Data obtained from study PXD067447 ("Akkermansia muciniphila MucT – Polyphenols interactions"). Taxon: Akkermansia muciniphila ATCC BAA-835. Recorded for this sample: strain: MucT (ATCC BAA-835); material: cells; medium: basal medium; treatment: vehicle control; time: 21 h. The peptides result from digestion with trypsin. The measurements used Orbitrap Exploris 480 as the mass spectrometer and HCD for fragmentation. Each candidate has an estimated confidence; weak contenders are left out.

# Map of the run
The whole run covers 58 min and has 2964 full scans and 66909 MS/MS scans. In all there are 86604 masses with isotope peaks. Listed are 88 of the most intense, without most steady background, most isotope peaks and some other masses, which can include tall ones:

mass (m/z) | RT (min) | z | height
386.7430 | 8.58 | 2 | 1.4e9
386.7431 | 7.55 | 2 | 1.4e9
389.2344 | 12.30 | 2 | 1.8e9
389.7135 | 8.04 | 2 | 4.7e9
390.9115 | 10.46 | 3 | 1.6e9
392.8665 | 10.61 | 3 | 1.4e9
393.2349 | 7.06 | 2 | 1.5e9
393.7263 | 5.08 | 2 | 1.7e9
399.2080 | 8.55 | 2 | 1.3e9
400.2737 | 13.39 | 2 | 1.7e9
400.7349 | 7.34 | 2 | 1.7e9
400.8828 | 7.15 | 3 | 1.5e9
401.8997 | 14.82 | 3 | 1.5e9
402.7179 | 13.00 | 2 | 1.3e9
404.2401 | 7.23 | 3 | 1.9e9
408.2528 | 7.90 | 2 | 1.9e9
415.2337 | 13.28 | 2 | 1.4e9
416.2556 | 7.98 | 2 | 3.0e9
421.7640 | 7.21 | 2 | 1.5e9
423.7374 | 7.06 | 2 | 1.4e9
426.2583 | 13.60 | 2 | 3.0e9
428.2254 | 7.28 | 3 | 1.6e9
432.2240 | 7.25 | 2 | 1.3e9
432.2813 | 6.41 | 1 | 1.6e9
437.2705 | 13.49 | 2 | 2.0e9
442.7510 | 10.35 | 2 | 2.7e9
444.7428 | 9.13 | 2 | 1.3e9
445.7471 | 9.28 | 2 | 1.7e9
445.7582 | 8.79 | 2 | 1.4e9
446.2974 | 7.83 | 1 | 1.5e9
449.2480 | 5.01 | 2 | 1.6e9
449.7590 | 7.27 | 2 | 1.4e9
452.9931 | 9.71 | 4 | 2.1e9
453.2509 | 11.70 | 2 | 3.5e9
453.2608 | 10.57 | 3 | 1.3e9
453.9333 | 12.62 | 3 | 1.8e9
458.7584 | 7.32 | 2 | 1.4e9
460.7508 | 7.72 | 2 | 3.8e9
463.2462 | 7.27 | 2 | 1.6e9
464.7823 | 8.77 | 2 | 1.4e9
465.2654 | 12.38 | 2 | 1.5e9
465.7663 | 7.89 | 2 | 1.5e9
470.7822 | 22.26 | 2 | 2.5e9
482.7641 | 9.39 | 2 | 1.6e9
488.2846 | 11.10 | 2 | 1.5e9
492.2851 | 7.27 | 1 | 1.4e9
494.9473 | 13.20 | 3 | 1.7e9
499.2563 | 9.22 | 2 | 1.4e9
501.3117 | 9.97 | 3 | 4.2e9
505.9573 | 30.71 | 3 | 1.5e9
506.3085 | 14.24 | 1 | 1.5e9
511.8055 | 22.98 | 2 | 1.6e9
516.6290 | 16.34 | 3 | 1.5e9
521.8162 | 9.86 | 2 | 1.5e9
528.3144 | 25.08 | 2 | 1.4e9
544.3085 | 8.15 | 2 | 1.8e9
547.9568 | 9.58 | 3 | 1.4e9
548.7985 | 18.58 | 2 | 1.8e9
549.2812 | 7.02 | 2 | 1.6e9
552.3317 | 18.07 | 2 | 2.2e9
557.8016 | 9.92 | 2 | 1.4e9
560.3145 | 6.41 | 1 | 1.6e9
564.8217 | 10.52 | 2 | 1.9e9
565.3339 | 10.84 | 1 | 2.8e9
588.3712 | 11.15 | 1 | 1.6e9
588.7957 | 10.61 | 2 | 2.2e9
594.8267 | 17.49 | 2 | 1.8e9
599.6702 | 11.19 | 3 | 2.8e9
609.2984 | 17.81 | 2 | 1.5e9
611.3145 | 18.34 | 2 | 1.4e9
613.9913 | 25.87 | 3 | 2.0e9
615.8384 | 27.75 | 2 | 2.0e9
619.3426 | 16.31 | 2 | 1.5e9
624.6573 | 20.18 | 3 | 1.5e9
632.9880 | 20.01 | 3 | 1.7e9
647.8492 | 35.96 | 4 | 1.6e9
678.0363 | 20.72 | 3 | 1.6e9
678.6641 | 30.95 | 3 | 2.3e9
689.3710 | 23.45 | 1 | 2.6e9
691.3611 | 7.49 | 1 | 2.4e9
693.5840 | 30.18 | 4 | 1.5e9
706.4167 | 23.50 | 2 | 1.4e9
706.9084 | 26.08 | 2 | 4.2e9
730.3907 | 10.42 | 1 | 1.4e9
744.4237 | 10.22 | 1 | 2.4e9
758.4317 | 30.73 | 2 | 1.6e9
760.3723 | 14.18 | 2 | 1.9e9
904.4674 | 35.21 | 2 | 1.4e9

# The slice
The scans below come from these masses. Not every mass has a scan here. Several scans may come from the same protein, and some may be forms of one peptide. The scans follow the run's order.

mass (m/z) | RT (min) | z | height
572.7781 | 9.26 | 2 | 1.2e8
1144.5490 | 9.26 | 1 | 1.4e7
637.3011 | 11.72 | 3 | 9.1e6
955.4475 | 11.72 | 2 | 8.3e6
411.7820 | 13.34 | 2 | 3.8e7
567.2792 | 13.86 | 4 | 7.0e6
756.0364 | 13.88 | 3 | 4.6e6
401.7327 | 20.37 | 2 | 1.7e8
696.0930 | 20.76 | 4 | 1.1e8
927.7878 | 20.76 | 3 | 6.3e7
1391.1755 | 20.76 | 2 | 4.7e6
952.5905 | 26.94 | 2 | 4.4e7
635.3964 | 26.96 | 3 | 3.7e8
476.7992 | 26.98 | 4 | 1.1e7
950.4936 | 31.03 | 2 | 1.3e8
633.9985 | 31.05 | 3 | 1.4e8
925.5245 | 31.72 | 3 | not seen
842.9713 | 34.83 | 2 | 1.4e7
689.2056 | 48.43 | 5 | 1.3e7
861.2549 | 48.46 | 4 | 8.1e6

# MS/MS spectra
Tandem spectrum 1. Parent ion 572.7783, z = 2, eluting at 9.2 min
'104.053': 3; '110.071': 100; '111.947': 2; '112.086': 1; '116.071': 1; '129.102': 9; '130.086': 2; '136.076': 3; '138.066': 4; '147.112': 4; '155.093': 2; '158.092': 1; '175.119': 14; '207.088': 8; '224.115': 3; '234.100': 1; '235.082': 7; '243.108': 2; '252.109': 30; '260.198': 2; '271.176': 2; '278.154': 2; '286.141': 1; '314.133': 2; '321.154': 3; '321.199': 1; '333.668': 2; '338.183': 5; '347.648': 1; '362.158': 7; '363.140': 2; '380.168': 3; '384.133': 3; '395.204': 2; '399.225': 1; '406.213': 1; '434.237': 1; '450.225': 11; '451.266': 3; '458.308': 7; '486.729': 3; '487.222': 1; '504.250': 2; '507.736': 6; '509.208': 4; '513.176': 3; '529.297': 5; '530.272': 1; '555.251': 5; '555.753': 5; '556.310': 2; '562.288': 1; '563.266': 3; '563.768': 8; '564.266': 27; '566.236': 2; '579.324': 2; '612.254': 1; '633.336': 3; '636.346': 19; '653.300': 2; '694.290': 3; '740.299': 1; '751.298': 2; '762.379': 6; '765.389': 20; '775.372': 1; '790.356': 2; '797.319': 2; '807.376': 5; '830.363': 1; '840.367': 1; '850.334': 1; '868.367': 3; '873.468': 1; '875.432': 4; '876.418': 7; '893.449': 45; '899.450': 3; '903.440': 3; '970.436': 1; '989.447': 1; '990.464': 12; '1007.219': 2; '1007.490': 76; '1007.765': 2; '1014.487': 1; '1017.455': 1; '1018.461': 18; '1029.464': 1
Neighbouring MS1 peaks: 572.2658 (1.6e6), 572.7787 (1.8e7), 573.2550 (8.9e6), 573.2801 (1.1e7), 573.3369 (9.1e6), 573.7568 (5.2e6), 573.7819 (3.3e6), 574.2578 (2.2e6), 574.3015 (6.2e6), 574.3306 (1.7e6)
Putative peptide: HNQEGQLYR
Posterior probability: 99%
From: Hyalurononglucosaminidase (Amuc_0052, B2ULA9)
What each peak is: 110.071 is immonium H, 112.086 is immonium R-NH3, 136.076 is immonium Y, 158.092 is y1-NH3, 175.119 is y1, 224.115 is a2, 234.100 is b2-H2O, 235.082 is b2-NH3, 243.108 is internal-NQ, 252.109 is b2, 321.154 is y2-NH3, 338.183 is y2, 347.648 is b6(2+), 362.158 is b3-H2O, 363.140 is b3-NH3, 380.168 is b3, 434.237 is y3-NH3, 451.266 is y3, 504.250 is y8(2+), 509.208 is b4, 563.768 is prec-H2O(2+), 564.266 is prec-NH3(2+), 566.236 is b5, 579.324 is y4, 636.346 is y5, 694.290 is b6, 765.389 is y6, 790.356 is b7-NH3, 807.376 is b7, 875.432 is y7-H2O, 876.418 is y7-NH3, 893.449 is y7, 970.436 is b8, 990.464 is y8-NH3, 1007.490 is y8
Probable co-eluting peptide: MDHEVQGAMK (2+), giving 147.112 is y1, 278.154 is y2, 384.133 is b3, 406.213 is y4, 513.176 is b4, 633.336 is y6, 740.299 is b6, 762.379 is y7, 868.367 is b8

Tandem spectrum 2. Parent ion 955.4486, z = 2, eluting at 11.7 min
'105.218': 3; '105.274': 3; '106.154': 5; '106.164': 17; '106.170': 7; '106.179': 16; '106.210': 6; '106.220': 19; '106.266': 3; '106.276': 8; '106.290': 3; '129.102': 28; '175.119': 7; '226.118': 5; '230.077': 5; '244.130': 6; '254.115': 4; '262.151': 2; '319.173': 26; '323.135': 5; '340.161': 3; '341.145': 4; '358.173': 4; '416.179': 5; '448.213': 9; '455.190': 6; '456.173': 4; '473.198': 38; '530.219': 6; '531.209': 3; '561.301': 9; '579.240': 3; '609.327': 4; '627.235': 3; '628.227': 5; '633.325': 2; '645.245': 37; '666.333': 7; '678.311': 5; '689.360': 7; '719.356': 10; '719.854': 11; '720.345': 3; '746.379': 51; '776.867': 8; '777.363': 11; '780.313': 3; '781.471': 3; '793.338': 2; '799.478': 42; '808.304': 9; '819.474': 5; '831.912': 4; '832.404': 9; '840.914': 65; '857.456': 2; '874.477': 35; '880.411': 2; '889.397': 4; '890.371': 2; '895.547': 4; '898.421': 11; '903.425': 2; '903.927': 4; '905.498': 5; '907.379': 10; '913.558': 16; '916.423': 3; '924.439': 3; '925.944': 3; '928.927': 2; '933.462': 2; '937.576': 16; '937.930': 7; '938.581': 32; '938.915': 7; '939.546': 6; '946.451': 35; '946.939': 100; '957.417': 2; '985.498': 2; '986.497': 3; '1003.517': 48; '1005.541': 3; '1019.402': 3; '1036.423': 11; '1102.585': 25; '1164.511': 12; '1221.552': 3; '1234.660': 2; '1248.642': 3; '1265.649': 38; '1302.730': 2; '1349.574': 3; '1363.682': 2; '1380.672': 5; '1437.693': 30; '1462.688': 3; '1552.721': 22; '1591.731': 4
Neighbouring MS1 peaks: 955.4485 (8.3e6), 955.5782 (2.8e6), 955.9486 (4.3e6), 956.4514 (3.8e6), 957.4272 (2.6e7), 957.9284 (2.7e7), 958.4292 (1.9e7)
Putative peptide: NDKDGDYVEKGQLEGSR
Posterior probability: 99%
From: Hyalurononglucosaminidase (Amuc_0052, B2ULA9)
What each peak is: 175.119 is y1, 230.077 is b2, 244.130 is internal-DK, 262.151 is y2, 319.173 is y3, 340.161 is b3-H2O, 341.145 is b3-NH3, 358.173 is b3, 416.179 is internal-DKDG, 448.213 is y4, 455.190 is b4-H2O, 456.173 is b4-NH3, 473.198 is b4, 530.219 is b5, 561.301 is y5, 627.235 is b6-H2O, 628.227 is b6-NH3, 633.325 is y11(2+), 645.245 is b6, 689.360 is y6, 719.356 is y13(2+), 719.854 is y13(2+) iso1, 746.379 is y7, 776.867 is y14(2+), 777.363 is y14(2+) iso1, 780.313 is a7, 808.304 is b7, 831.912 is y15-H2O(2+), 832.404 is y15-NH3(2+), 840.914 is y15(2+), 857.456 is y8-NH3, 874.477 is y8, 898.421 is y16(2+), 907.379 is b8, 946.451 is prec-H2O(2+), 946.939 is prec-NH3(2+), 985.498 is y9-H2O, 986.497 is y9-NH3, 1003.517 is y9, 1019.402 is b9-NH3, 1036.423 is b9, 1102.585 is y10, 1164.511 is b10, 1221.552 is b11, 1265.649 is y11, 1380.672 is y12, 1437.693 is y13, 1462.688 is b13, 1552.721 is y14, 1591.731 is b14

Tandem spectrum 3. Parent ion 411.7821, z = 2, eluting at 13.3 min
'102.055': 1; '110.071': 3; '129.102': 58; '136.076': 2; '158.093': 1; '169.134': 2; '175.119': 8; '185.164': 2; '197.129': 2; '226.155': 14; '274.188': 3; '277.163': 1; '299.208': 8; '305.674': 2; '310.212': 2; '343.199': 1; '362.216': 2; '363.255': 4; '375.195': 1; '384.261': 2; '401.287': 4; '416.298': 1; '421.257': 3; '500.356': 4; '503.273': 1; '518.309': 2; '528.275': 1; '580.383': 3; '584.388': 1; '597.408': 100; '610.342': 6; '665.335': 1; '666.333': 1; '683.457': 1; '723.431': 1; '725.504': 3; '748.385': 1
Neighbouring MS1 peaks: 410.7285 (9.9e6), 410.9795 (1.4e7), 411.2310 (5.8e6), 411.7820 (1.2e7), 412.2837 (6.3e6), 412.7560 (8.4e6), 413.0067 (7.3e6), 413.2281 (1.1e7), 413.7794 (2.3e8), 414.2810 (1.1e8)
Putative peptide: PKPVLLR
Posterior probability: 99%
From: Hyalurononglucosaminidase (Amuc_0052, B2ULA9)
What each peak is: 158.093 is y1-NH3, 169.134 is internal-PV-CO, 175.119 is y1, 197.129 is internal-PV, 226.155 is b2, 299.208 is y5(2+), 310.212 is internal-PVL, 363.255 is y6(2+), 384.261 is y3-NH3, 401.287 is y3, 500.356 is y4, 580.383 is y5-NH3, 597.408 is y5, 725.504 is y6

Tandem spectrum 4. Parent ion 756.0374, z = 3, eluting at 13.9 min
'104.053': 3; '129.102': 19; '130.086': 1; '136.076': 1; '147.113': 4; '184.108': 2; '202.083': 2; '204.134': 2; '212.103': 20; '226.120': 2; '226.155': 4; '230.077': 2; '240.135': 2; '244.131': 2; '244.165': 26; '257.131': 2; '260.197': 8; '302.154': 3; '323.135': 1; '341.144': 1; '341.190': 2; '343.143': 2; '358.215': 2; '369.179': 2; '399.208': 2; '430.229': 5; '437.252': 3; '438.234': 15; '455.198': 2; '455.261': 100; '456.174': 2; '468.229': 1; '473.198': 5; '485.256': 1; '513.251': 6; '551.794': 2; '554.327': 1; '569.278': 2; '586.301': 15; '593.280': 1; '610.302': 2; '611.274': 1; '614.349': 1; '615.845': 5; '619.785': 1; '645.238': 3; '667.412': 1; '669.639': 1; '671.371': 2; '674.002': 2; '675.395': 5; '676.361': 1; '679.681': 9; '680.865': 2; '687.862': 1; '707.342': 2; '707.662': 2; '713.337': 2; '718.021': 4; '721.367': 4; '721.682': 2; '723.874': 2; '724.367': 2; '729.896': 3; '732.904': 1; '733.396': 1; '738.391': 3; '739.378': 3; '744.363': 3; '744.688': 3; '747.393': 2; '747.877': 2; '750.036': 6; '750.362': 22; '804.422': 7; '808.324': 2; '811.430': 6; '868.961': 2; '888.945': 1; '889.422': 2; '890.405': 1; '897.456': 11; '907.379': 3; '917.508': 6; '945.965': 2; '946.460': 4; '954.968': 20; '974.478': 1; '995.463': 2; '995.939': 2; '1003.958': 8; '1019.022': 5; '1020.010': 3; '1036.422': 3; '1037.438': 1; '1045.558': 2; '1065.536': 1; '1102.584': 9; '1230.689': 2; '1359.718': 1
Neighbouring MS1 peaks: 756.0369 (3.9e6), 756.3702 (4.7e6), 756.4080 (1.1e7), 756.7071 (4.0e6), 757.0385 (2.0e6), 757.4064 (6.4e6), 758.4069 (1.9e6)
Compared with scan 2, this peptide measures about 356.21 Da heavier. Recurring here: that scan's b2, b4, b8 and b9. Shifted by that mass: that scan's y4 to 804.422 (y7 here), y5 to 917.508 (y8 here), y6 to 1045.558 (y9 here), y7 to 1102.584 (y10 here), y8 to 1230.689 (y11 here).
Putative peptide: NDKDGDYVEKGQLEGSRDLK
Posterior probability: 99%
From: Hyalurononglucosaminidase (Amuc_0052, B2ULA9)
What each peak is: 129.102 is y1-H2O, 130.086 is y1-NH3, 136.076 is immonium Y, 147.113 is y1, 202.083 is a2, 230.077 is b2, 260.197 is y2, 341.144 is b3-NH3, 456.174 is b4-NH3, 473.198 is b4, 551.794 is y10(2+), 611.274 is b11(2+), 615.845 is y11(2+), 679.681 is y18(3+), 718.021 is y19(3+), 729.896 is y13(2+), 750.036 is prec-H2O(3+), 750.362 is prec-NH3(3+), 804.422 is y7, 811.430 is y14(2+), 888.945 is y16-NH3(2+), 897.456 is y16(2+), 907.379 is b8, 917.508 is y8, 945.965 is y17-H2O(2+), 946.460 is y17-H2O(2+) iso1, 954.968 is y17(2+), 1003.958 is b18(2+), 1019.022 is y18(2+), 1036.422 is b9, 1045.558 is y9, 1102.584 is y10, 1230.689 is y11, 1359.718 is y12

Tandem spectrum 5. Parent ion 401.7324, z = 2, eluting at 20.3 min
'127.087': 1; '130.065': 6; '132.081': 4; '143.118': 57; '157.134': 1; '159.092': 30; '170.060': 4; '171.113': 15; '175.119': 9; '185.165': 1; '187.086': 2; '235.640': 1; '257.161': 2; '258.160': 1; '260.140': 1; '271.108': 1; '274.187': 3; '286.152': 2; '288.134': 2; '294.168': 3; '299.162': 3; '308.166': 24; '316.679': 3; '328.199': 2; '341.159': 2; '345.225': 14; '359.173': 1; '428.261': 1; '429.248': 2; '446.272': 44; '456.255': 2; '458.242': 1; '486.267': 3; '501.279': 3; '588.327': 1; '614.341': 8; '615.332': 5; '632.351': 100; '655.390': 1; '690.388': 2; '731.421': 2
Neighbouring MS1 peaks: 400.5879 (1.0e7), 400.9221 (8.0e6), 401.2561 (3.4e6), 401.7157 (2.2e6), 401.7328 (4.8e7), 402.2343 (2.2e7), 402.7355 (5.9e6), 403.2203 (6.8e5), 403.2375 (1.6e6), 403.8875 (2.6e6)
Putative peptide: AVWTAVR
Posterior probability: 99%
From: Hyalurononglucosaminidase (Amuc_0052, B2ULA9)
What each peak is: 143.118 is a2, 159.092 is immonium W, 171.113 is b2, 175.119 is y1, 257.161 is y2-NH3, 260.140 is internal-WT-CO, 274.187 is y2, 288.134 is internal-WT, 308.166 is y5-NH3(2+), 316.679 is y5(2+), 328.199 is y3-NH3, 341.159 is internal-WTA-H2O, 345.225 is y3, 359.173 is internal-WTA, 428.261 is y4-H2O, 429.248 is y4-NH3, 446.272 is y4, 458.242 is b4, 614.341 is y5-H2O, 632.351 is y5, 731.421 is y6

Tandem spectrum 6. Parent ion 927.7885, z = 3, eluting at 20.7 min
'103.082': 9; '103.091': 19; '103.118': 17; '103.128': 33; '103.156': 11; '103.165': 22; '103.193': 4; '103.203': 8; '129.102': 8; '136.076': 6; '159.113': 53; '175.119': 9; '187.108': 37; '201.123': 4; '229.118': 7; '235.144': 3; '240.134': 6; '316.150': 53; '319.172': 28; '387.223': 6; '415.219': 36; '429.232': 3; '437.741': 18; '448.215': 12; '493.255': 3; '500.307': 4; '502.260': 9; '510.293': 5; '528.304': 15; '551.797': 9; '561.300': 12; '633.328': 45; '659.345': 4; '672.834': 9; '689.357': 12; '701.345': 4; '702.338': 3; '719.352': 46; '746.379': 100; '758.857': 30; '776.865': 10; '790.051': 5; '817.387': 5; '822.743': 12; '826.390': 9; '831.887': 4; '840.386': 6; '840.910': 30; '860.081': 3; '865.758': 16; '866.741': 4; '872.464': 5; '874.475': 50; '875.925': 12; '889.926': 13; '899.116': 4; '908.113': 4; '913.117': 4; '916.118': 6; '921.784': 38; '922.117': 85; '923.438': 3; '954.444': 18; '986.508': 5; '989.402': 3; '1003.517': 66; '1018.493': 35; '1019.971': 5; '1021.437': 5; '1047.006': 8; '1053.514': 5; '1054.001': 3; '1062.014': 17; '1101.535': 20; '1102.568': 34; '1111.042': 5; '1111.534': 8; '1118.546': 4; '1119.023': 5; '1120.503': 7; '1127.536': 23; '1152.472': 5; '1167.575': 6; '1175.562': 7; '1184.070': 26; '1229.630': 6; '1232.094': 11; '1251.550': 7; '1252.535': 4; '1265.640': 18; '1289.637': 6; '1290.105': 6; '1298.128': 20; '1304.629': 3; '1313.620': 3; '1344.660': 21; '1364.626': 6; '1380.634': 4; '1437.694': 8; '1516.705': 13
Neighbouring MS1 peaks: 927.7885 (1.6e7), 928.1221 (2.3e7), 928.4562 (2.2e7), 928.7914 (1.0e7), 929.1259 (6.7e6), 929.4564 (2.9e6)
Relative to scan 2, this peptide measures about 871.46 Da heavier. Recurring here: that scan's y8, y9, y11, y11(2+), y13, y13(2+), y14(2+) and y15(2+). Shifted by that mass: that scan's b2 to 1101.535 (b10 here), b3 to 1229.630 (b11 here), b4 to 1344.660 (b12 here), b6 to 1516.705 (b14 here).
Putative peptide: SVEVLMGRNDKDGDYVEKGQLEGSR
Posterior probability: 99%
From: Hyalurononglucosaminidase (Amuc_0052, B2ULA9)
What each peak is: 136.076 is immonium Y, 159.113 is a2, 175.119 is y1, 187.108 is b2, 201.123 is internal-VE-CO, 229.118 is internal-VE, 316.150 is b3, 319.172 is y3, 387.223 is a4, 415.219 is b4, 429.232 is y8-NH3(2+), 437.741 is y8(2+), 448.215 is y4, 493.255 is y9-H2O(2+), 500.307 is a5, 502.260 is y9(2+), 510.293 is b5-H2O, 528.304 is b5, 551.797 is y10(2+), 561.300 is y5, 633.328 is y11(2+), 659.345 is b6, 672.834 is b12(2+), 689.357 is y6, 701.345 is b13(2+), 719.352 is y13(2+), 746.379 is y7, 758.857 is b14(2+), 776.865 is y14(2+), 822.743 is y22(3+), 840.386 is b15(2+), 840.910 is y15(2+), 865.758 is y23(3+), 872.464 is b8, 874.475 is y8, 889.926 is b16(2+), 921.784 is prec-H2O(3+), 922.117 is prec-NH3(3+), 954.444 is b17(2+), 986.508 is b9, 1003.517 is y9, 1018.493 is b18(2+), 1047.006 is b19(2+), 1062.014 is y19(2+), 1101.535 is b10, 1111.042 is b20(2+), 1111.534 is b20(2+) iso1, 1119.023 is y20-NH3(2+), 1127.536 is y20(2+), 1167.575 is b21(2+), 1175.562 is y21-NH3(2+), 1184.070 is y21(2+), 1229.630 is b11, 1232.094 is b22(2+), 1265.640 is y11, 1298.128 is y23(2+), 1344.660 is b12, 1437.694 is y13, 1516.705 is b14

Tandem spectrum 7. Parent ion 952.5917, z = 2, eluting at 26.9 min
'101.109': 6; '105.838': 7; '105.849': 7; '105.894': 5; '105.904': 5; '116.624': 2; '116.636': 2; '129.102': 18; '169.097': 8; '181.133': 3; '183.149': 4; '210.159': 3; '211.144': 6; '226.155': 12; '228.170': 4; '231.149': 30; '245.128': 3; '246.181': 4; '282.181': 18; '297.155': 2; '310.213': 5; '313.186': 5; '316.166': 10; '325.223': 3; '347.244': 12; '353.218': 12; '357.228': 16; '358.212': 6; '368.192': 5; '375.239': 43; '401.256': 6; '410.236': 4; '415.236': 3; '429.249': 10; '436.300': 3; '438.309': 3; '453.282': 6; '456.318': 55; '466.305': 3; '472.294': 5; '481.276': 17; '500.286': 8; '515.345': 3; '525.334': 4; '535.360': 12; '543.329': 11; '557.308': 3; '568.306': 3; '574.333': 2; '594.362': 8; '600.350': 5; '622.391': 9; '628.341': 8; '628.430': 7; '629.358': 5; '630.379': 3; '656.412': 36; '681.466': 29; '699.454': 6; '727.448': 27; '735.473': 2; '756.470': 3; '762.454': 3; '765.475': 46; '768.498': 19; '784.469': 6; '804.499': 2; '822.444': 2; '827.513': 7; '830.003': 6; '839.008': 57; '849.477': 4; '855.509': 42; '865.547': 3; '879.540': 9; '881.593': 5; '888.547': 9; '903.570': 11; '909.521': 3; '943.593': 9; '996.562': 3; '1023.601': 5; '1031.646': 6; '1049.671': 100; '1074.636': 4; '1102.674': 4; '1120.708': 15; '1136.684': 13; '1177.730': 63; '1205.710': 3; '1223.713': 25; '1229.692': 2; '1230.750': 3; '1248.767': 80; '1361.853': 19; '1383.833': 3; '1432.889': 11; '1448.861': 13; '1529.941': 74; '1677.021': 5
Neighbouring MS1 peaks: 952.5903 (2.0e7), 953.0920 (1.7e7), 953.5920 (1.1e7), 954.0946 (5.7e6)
Putative peptide: KVFPAIAGAPALSPKPLVK
Posterior probability: 99%
From: Hyalurononglucosaminidase (Amuc_0052, B2ULA9)
What each peak is: 101.109 is a1, 129.102 is y1-H2O, 169.097 is internal-PA, 210.159 is b2-H2O, 211.144 is b2-NH3, 226.155 is internal-PK, 228.170 is b2, 245.128 is internal-FP, 246.181 is y2, 282.181 is internal-PAI, 297.155 is internal-AGAP, 310.213 is internal-PLV, 313.186 is internal-SPK, 316.166 is internal-FPA, 347.244 is a3, 353.218 is internal-PAIA, 357.228 is b3-H2O, 358.212 is b3-NH3, 375.239 is b3, 410.236 is internal-SPKP, 415.236 is internal-VFPA, 429.249 is internal-FPAI, 438.309 is y4-H2O, 456.318 is y4, 472.294 is b4, 481.276 is internal-PAIAGA, 535.360 is internal-PKPLV, 543.329 is b5, 594.362 is internal-PALSPK, 656.412 is b6, 681.466 is y6, 699.454 is a7, 727.448 is b7, 756.470 is y16-H2O(2+), 765.475 is y16(2+), 768.498 is y7, 784.469 is b8, 827.513 is a9, 830.003 is b17(2+), 839.008 is y17(2+), 855.509 is b9, 879.540 is b18(2+), 888.547 is y18(2+), 943.593 is prec-H2O(2+), 1023.601 is b11, 1049.671 is y10, 1120.708 is y11, 1136.684 is b12, 1177.730 is y12, 1205.710 is b13-H2O, 1223.713 is b13, 1230.750 is y13-H2O, 1248.767 is y13, 1361.853 is y14, 1432.889 is y15, 1448.861 is b15, 1529.941 is y16, 1677.021 is y17

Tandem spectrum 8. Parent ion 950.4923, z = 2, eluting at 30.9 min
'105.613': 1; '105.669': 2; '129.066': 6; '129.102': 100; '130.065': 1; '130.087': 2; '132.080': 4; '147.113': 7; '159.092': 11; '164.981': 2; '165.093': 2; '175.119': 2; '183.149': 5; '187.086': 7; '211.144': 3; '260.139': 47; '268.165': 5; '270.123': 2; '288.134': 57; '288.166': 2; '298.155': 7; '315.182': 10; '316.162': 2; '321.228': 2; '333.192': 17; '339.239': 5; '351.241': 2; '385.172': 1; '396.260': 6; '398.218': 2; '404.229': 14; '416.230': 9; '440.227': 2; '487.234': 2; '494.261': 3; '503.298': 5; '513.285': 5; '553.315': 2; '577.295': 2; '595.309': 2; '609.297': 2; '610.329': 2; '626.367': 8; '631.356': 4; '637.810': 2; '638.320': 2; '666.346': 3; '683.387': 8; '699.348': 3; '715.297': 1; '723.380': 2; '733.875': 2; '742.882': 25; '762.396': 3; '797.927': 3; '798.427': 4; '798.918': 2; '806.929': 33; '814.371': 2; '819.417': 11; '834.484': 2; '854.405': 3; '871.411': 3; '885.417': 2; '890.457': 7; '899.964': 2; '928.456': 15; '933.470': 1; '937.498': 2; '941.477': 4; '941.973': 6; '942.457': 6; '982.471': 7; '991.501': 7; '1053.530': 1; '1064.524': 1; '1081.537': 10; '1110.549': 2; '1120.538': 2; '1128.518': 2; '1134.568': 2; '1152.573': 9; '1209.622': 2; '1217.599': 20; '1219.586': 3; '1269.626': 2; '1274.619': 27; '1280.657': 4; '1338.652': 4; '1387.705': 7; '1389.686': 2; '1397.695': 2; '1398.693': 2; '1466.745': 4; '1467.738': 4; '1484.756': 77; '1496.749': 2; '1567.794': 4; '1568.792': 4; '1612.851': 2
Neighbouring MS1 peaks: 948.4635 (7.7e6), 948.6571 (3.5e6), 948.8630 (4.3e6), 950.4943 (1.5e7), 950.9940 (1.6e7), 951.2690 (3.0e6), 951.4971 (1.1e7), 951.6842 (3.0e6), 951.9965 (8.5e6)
Putative peptide: TWKPLGPETAGMQVAWK
Posterior probability: 99%
From: Hyalurononglucosaminidase (Amuc_0052, B2ULA9)
What each peak is: 129.066 is internal-AG, 129.102 is y1-H2O, 130.087 is y1-NH3, 147.113 is y1, 159.092 is immonium W, 183.149 is internal-PL-CO, 211.144 is internal-PL, 260.139 is a2, 268.165 is internal-PLG, 270.123 is b2-H2O, 288.134 is b2, 315.182 is y2-H2O, 316.162 is y2-NH3, 333.192 is y2, 339.239 is internal-KPL, 385.172 is internal-GPET, 396.260 is internal-KPLG, 398.218 is b3-H2O, 404.229 is y3, 416.230 is b3, 494.261 is internal-PLGPE, 503.298 is y4, 513.285 is b4, 595.309 is internal-PLGPET, 609.297 is y11(2+), 626.367 is b5, 631.356 is y5, 637.810 is y12(2+), 683.387 is b6, 699.348 is b13(2+), 733.875 is y14-H2O(2+), 742.882 is y14(2+), 762.396 is y6, 797.927 is y15-H2O(2+), 798.427 is y15-H2O(2+) iso1, 806.929 is y15(2+), 819.417 is y7, 890.457 is y8, 899.964 is y16(2+), 941.973 is prec-NH3(2+), 991.501 is y9, 1120.538 is y10, 1217.599 is y11, 1269.626 is b12, 1274.619 is y12, 1387.705 is y13, 1397.695 is b13, 1398.693 is b13 iso1, 1466.745 is y14-H2O, 1467.738 is y14-NH3, 1484.756 is y14, 1496.749 is b14, 1567.794 is b15, 1568.792 is b15 iso1, 1612.851 is y15

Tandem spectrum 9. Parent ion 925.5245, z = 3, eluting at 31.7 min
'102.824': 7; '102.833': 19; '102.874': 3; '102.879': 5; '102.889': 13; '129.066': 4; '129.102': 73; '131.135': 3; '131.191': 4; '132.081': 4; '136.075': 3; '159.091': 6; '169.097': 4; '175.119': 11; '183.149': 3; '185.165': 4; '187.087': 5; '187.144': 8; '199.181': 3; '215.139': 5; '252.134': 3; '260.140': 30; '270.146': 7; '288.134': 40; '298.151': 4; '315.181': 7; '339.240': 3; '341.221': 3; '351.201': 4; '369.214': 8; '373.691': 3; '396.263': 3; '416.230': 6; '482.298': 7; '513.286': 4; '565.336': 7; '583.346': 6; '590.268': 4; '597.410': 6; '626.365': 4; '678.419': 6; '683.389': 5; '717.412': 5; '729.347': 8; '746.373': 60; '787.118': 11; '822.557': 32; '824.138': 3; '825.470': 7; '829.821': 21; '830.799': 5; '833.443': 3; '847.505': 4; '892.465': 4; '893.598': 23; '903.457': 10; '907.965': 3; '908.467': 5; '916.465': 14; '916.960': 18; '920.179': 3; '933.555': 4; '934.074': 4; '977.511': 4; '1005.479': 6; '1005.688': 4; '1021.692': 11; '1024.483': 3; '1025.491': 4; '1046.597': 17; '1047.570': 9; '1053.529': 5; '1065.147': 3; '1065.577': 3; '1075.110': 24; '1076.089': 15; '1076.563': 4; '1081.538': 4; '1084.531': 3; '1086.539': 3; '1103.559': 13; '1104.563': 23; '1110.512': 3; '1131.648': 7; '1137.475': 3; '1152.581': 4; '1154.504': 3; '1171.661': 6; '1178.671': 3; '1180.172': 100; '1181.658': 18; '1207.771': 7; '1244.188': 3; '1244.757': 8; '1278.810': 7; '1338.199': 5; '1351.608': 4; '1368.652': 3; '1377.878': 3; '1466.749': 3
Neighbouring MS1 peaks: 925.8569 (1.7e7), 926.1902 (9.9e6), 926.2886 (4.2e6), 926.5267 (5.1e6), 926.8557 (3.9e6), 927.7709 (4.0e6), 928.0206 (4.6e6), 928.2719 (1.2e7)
Compared with scan 8, this peptide measures about 874.58 Da heavier. Recurring here: scan 8's b2, b3, b4, b5 and b6. Shifted by that mass, divided by the ion's charge: scan 8's y1 to 1021.692 (y9 here), y2 to 1207.771 (y10 here), y3 to 1278.810 (y11 here), y4 to 1377.878 (y12 here), y11(2+) to 1046.597 (y19(2+) here).
Putative peptide: TWKPLGPETAGMQVAWKAPKPVLLR
Posterior probability: 99%
From: Hyalurononglucosaminidase (Amuc_0052, B2ULA9)
What each peak is: 159.091 is immonium W, 175.119 is y1, 260.140 is a2, 288.134 is b2, 339.240 is internal-KPL, 396.263 is internal-KPLG, 416.230 is b3, 513.286 is b4, 597.410 is y5, 626.365 is b5, 683.389 is b6, 787.118 is y22(3+), 822.557 is y7, 829.821 is y23(3+), 847.505 is y15(2+), 892.465 is b8-NH3, 893.598 is y8, 933.555 is y17(2+), 1021.692 is y9, 1046.597 is y19(2+), 1075.110 is y20(2+), 1131.648 is y21(2+), 1171.661 is y22-NH3(2+), 1180.172 is y22(2+), 1207.771 is y10, 1244.188 is b23(2+), 1278.810 is y11, 1377.878 is y12

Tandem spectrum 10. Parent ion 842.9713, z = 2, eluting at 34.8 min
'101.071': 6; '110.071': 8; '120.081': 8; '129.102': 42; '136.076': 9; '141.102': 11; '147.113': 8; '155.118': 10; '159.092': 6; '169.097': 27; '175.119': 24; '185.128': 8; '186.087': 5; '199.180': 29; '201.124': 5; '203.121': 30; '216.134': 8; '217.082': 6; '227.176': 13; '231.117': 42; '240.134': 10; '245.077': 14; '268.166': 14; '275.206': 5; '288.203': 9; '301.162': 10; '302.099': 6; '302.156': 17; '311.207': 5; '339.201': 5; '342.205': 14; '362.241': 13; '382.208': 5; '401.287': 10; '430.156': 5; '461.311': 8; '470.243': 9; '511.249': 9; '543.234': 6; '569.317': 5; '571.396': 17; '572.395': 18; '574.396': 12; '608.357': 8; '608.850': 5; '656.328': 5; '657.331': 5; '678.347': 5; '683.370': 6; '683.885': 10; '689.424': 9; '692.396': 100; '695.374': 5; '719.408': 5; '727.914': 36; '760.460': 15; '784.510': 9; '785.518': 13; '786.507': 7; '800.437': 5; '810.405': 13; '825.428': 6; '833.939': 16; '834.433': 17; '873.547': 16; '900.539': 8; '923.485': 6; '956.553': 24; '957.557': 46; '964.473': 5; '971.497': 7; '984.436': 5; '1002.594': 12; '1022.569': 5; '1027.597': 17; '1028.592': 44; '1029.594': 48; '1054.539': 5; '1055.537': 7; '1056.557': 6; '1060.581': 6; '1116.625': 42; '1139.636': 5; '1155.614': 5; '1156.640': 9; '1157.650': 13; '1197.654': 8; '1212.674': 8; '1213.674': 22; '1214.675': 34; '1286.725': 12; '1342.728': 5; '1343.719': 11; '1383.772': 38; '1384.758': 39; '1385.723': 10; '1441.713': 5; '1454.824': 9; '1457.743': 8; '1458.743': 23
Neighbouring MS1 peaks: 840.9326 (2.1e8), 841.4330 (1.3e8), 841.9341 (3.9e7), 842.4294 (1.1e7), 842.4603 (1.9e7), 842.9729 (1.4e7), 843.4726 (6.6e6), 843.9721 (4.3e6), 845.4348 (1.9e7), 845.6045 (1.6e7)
Putative peptide: VMAPAVNELADIVSKK
Posterior probability: 99%
From: Hyalurononglucosaminidase (Amuc_0052, B2ULA9)
What each peak is: 129.102 is y1-H2O, 147.113 is y1, 203.121 is a2, 231.117 is b2, 240.134 is internal-APA, 268.166 is internal-PAV, 275.206 is y2, 302.156 is b3, 339.201 is internal-APAV, 362.241 is y3, 382.208 is internal-PAVN, 461.311 is y4, 470.243 is b5, 511.249 is internal-PAVNE, 569.317 is b6, 574.396 is y5, 608.357 is y11(2+), 683.885 is y13-NH3(2+), 689.424 is y6, 692.396 is y13(2+), 719.408 is y14-NH3(2+), 727.914 is y14(2+), 760.460 is y7, 873.547 is y8, 1002.594 is y9, 1116.625 is y10, 1286.725 is y12, 1383.772 is y13, 1454.824 is y14
Probable co-eluting peptide: LLDEGQAGDNVGLLLR (2+), giving 175.119 is y1, 227.176 is b2, 288.203 is y2, 342.205 is b3, 401.287 is y3, 571.396 is y5, 656.328 is b6, 784.510 is y7, 956.553 is y9, 1027.597 is y10, 1212.674 is y12

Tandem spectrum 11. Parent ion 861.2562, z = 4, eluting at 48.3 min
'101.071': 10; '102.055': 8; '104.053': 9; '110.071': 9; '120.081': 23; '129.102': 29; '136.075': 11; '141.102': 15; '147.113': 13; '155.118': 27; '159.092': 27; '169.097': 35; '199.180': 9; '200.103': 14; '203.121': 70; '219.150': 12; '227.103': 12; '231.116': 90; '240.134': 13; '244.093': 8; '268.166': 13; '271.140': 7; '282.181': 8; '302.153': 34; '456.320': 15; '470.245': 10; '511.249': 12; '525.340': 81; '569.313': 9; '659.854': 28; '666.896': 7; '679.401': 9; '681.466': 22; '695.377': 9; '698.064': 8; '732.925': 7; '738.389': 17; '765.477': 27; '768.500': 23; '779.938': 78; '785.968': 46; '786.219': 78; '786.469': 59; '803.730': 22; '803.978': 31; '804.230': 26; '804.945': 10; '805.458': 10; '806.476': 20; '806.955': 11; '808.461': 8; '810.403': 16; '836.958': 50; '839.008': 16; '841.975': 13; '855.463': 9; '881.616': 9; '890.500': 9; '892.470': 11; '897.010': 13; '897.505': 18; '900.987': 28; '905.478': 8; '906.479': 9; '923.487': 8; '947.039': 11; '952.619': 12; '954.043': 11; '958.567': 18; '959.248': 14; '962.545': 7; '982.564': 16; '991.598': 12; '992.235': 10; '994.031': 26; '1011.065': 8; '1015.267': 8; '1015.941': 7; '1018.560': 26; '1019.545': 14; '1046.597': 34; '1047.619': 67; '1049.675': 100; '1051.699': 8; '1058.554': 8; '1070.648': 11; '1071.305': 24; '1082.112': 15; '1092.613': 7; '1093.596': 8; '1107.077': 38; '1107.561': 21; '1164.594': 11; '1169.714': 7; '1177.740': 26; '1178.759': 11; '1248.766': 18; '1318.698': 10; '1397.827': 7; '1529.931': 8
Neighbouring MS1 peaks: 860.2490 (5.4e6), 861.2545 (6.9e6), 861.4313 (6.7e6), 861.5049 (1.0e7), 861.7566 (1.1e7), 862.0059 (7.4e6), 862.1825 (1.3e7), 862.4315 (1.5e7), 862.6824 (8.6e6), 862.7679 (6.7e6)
Relative to scan 7, this peptide measures about 1537.83 Da heavier. Shared peaks include that scan's y6, y7, y10, y12, y13, y16, y16(2+) and y17(2+).
Putative peptide: VMAPAVNELADIVSKKVFPAIAGAPALSPKPLVK
Posterior probability: 90%
From: Hyalurononglucosaminidase (Amuc_0052, B2ULA9)
What each peak is: 102.055 is immonium E, 104.053 is immonium M, 120.081 is immonium F, 129.102 is y1-H2O, 147.113 is y1, 200.103 is internal-AGA, 203.121 is a2, 231.116 is b2, 240.134 is internal-APA, 268.166 is internal-PAV, 282.181 is internal-PAI, 302.153 is b3, 456.320 is y4, 470.245 is b5, 511.249 is internal-PAVNE, 525.340 is y10(2+), 569.313 is b6, 681.466 is y6, 765.477 is y16(2+), 768.500 is y7, 785.968 is y31(4+), 786.219 is y31(4+) iso1, 786.469 is y31(4+) iso2, 803.730 is y32(4+), 803.978 is y32(4+) iso1, 804.230 is y32(4+) iso2, 839.008 is y17(2+), 952.619 is y9, 958.567 is y28(3+), 991.598 is y29(3+), 1015.267 is y30(3+), 1047.619 is y31(3+), 1049.675 is y10, 1071.305 is y32(3+), 1177.740 is y12, 1248.766 is y13, 1529.931 is y16

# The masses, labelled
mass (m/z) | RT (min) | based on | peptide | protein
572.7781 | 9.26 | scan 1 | HNQEGQLYR | Hyalurononglucosaminidase (B2ULA9)
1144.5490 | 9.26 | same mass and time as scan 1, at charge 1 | HNQEGQLYR | Hyalurononglucosaminidase (B2ULA9)
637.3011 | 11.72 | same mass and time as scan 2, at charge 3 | NDKDGDYVEKGQLEGSR | Hyalurononglucosaminidase (B2ULA9)
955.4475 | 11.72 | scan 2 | NDKDGDYVEKGQLEGSR | Hyalurononglucosaminidase (B2ULA9)
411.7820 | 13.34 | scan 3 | PKPVLLR | Hyalurononglucosaminidase (B2ULA9)
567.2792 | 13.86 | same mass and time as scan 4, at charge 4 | NDKDGDYVEKGQLEGSRDLK | Hyalurononglucosaminidase (B2ULA9)
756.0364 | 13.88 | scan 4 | NDKDGDYVEKGQLEGSRDLK | Hyalurononglucosaminidase (B2ULA9)
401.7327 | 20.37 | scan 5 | AVWTAVR | Hyalurononglucosaminidase (B2ULA9)
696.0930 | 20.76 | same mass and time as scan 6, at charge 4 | SVEVLMGRNDKDGDYVEKGQLEGSR | Hyalurononglucosaminidase (B2ULA9)
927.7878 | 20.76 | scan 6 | SVEVLMGRNDKDGDYVEKGQLEGSR | Hyalurononglucosaminidase (B2ULA9)
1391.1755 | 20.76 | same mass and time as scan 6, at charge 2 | SVEVLMGRNDKDGDYVEKGQLEGSR | Hyalurononglucosaminidase (B2ULA9)
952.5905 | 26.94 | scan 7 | KVFPAIAGAPALSPKPLVK | Hyalurononglucosaminidase (B2ULA9)
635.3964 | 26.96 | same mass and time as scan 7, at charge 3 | KVFPAIAGAPALSPKPLVK | Hyalurononglucosaminidase (B2ULA9)
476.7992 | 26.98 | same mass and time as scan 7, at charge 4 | KVFPAIAGAPALSPKPLVK | Hyalurononglucosaminidase (B2ULA9)
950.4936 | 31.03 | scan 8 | TWKPLGPETAGMQVAWK | Hyalurononglucosaminidase (B2ULA9)
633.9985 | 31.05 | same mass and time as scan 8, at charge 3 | TWKPLGPETAGMQVAWK | Hyalurononglucosaminidase (B2ULA9)
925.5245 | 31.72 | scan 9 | TWKPLGPETAGMQVAWKAPKPVLLR | Hyalurononglucosaminidase (B2ULA9)
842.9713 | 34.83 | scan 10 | VMAPAVNELADIVSKK | Hyalurononglucosaminidase (B2ULA9)
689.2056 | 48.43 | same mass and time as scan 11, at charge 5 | VMAPAVNELADIVSKKVFPAIAGAPALSPKPLVK | Hyalurononglucosaminidase (B2ULA9)
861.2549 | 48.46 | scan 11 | VMAPAVNELADIVSKKVFPAIAGAPALSPKPLVK | Hyalurononglucosaminidase (B2ULA9)

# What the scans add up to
- Scans 1, 2, 3, 4, 5, 6, 7, 8, 9, 10 and 11: 11 peptides of Hyalurononglucosaminidase (Amuc_0052, B2ULA9). These scans cover residues 545-553, 562-595, 638-690 and 707-713 of its 953 residues.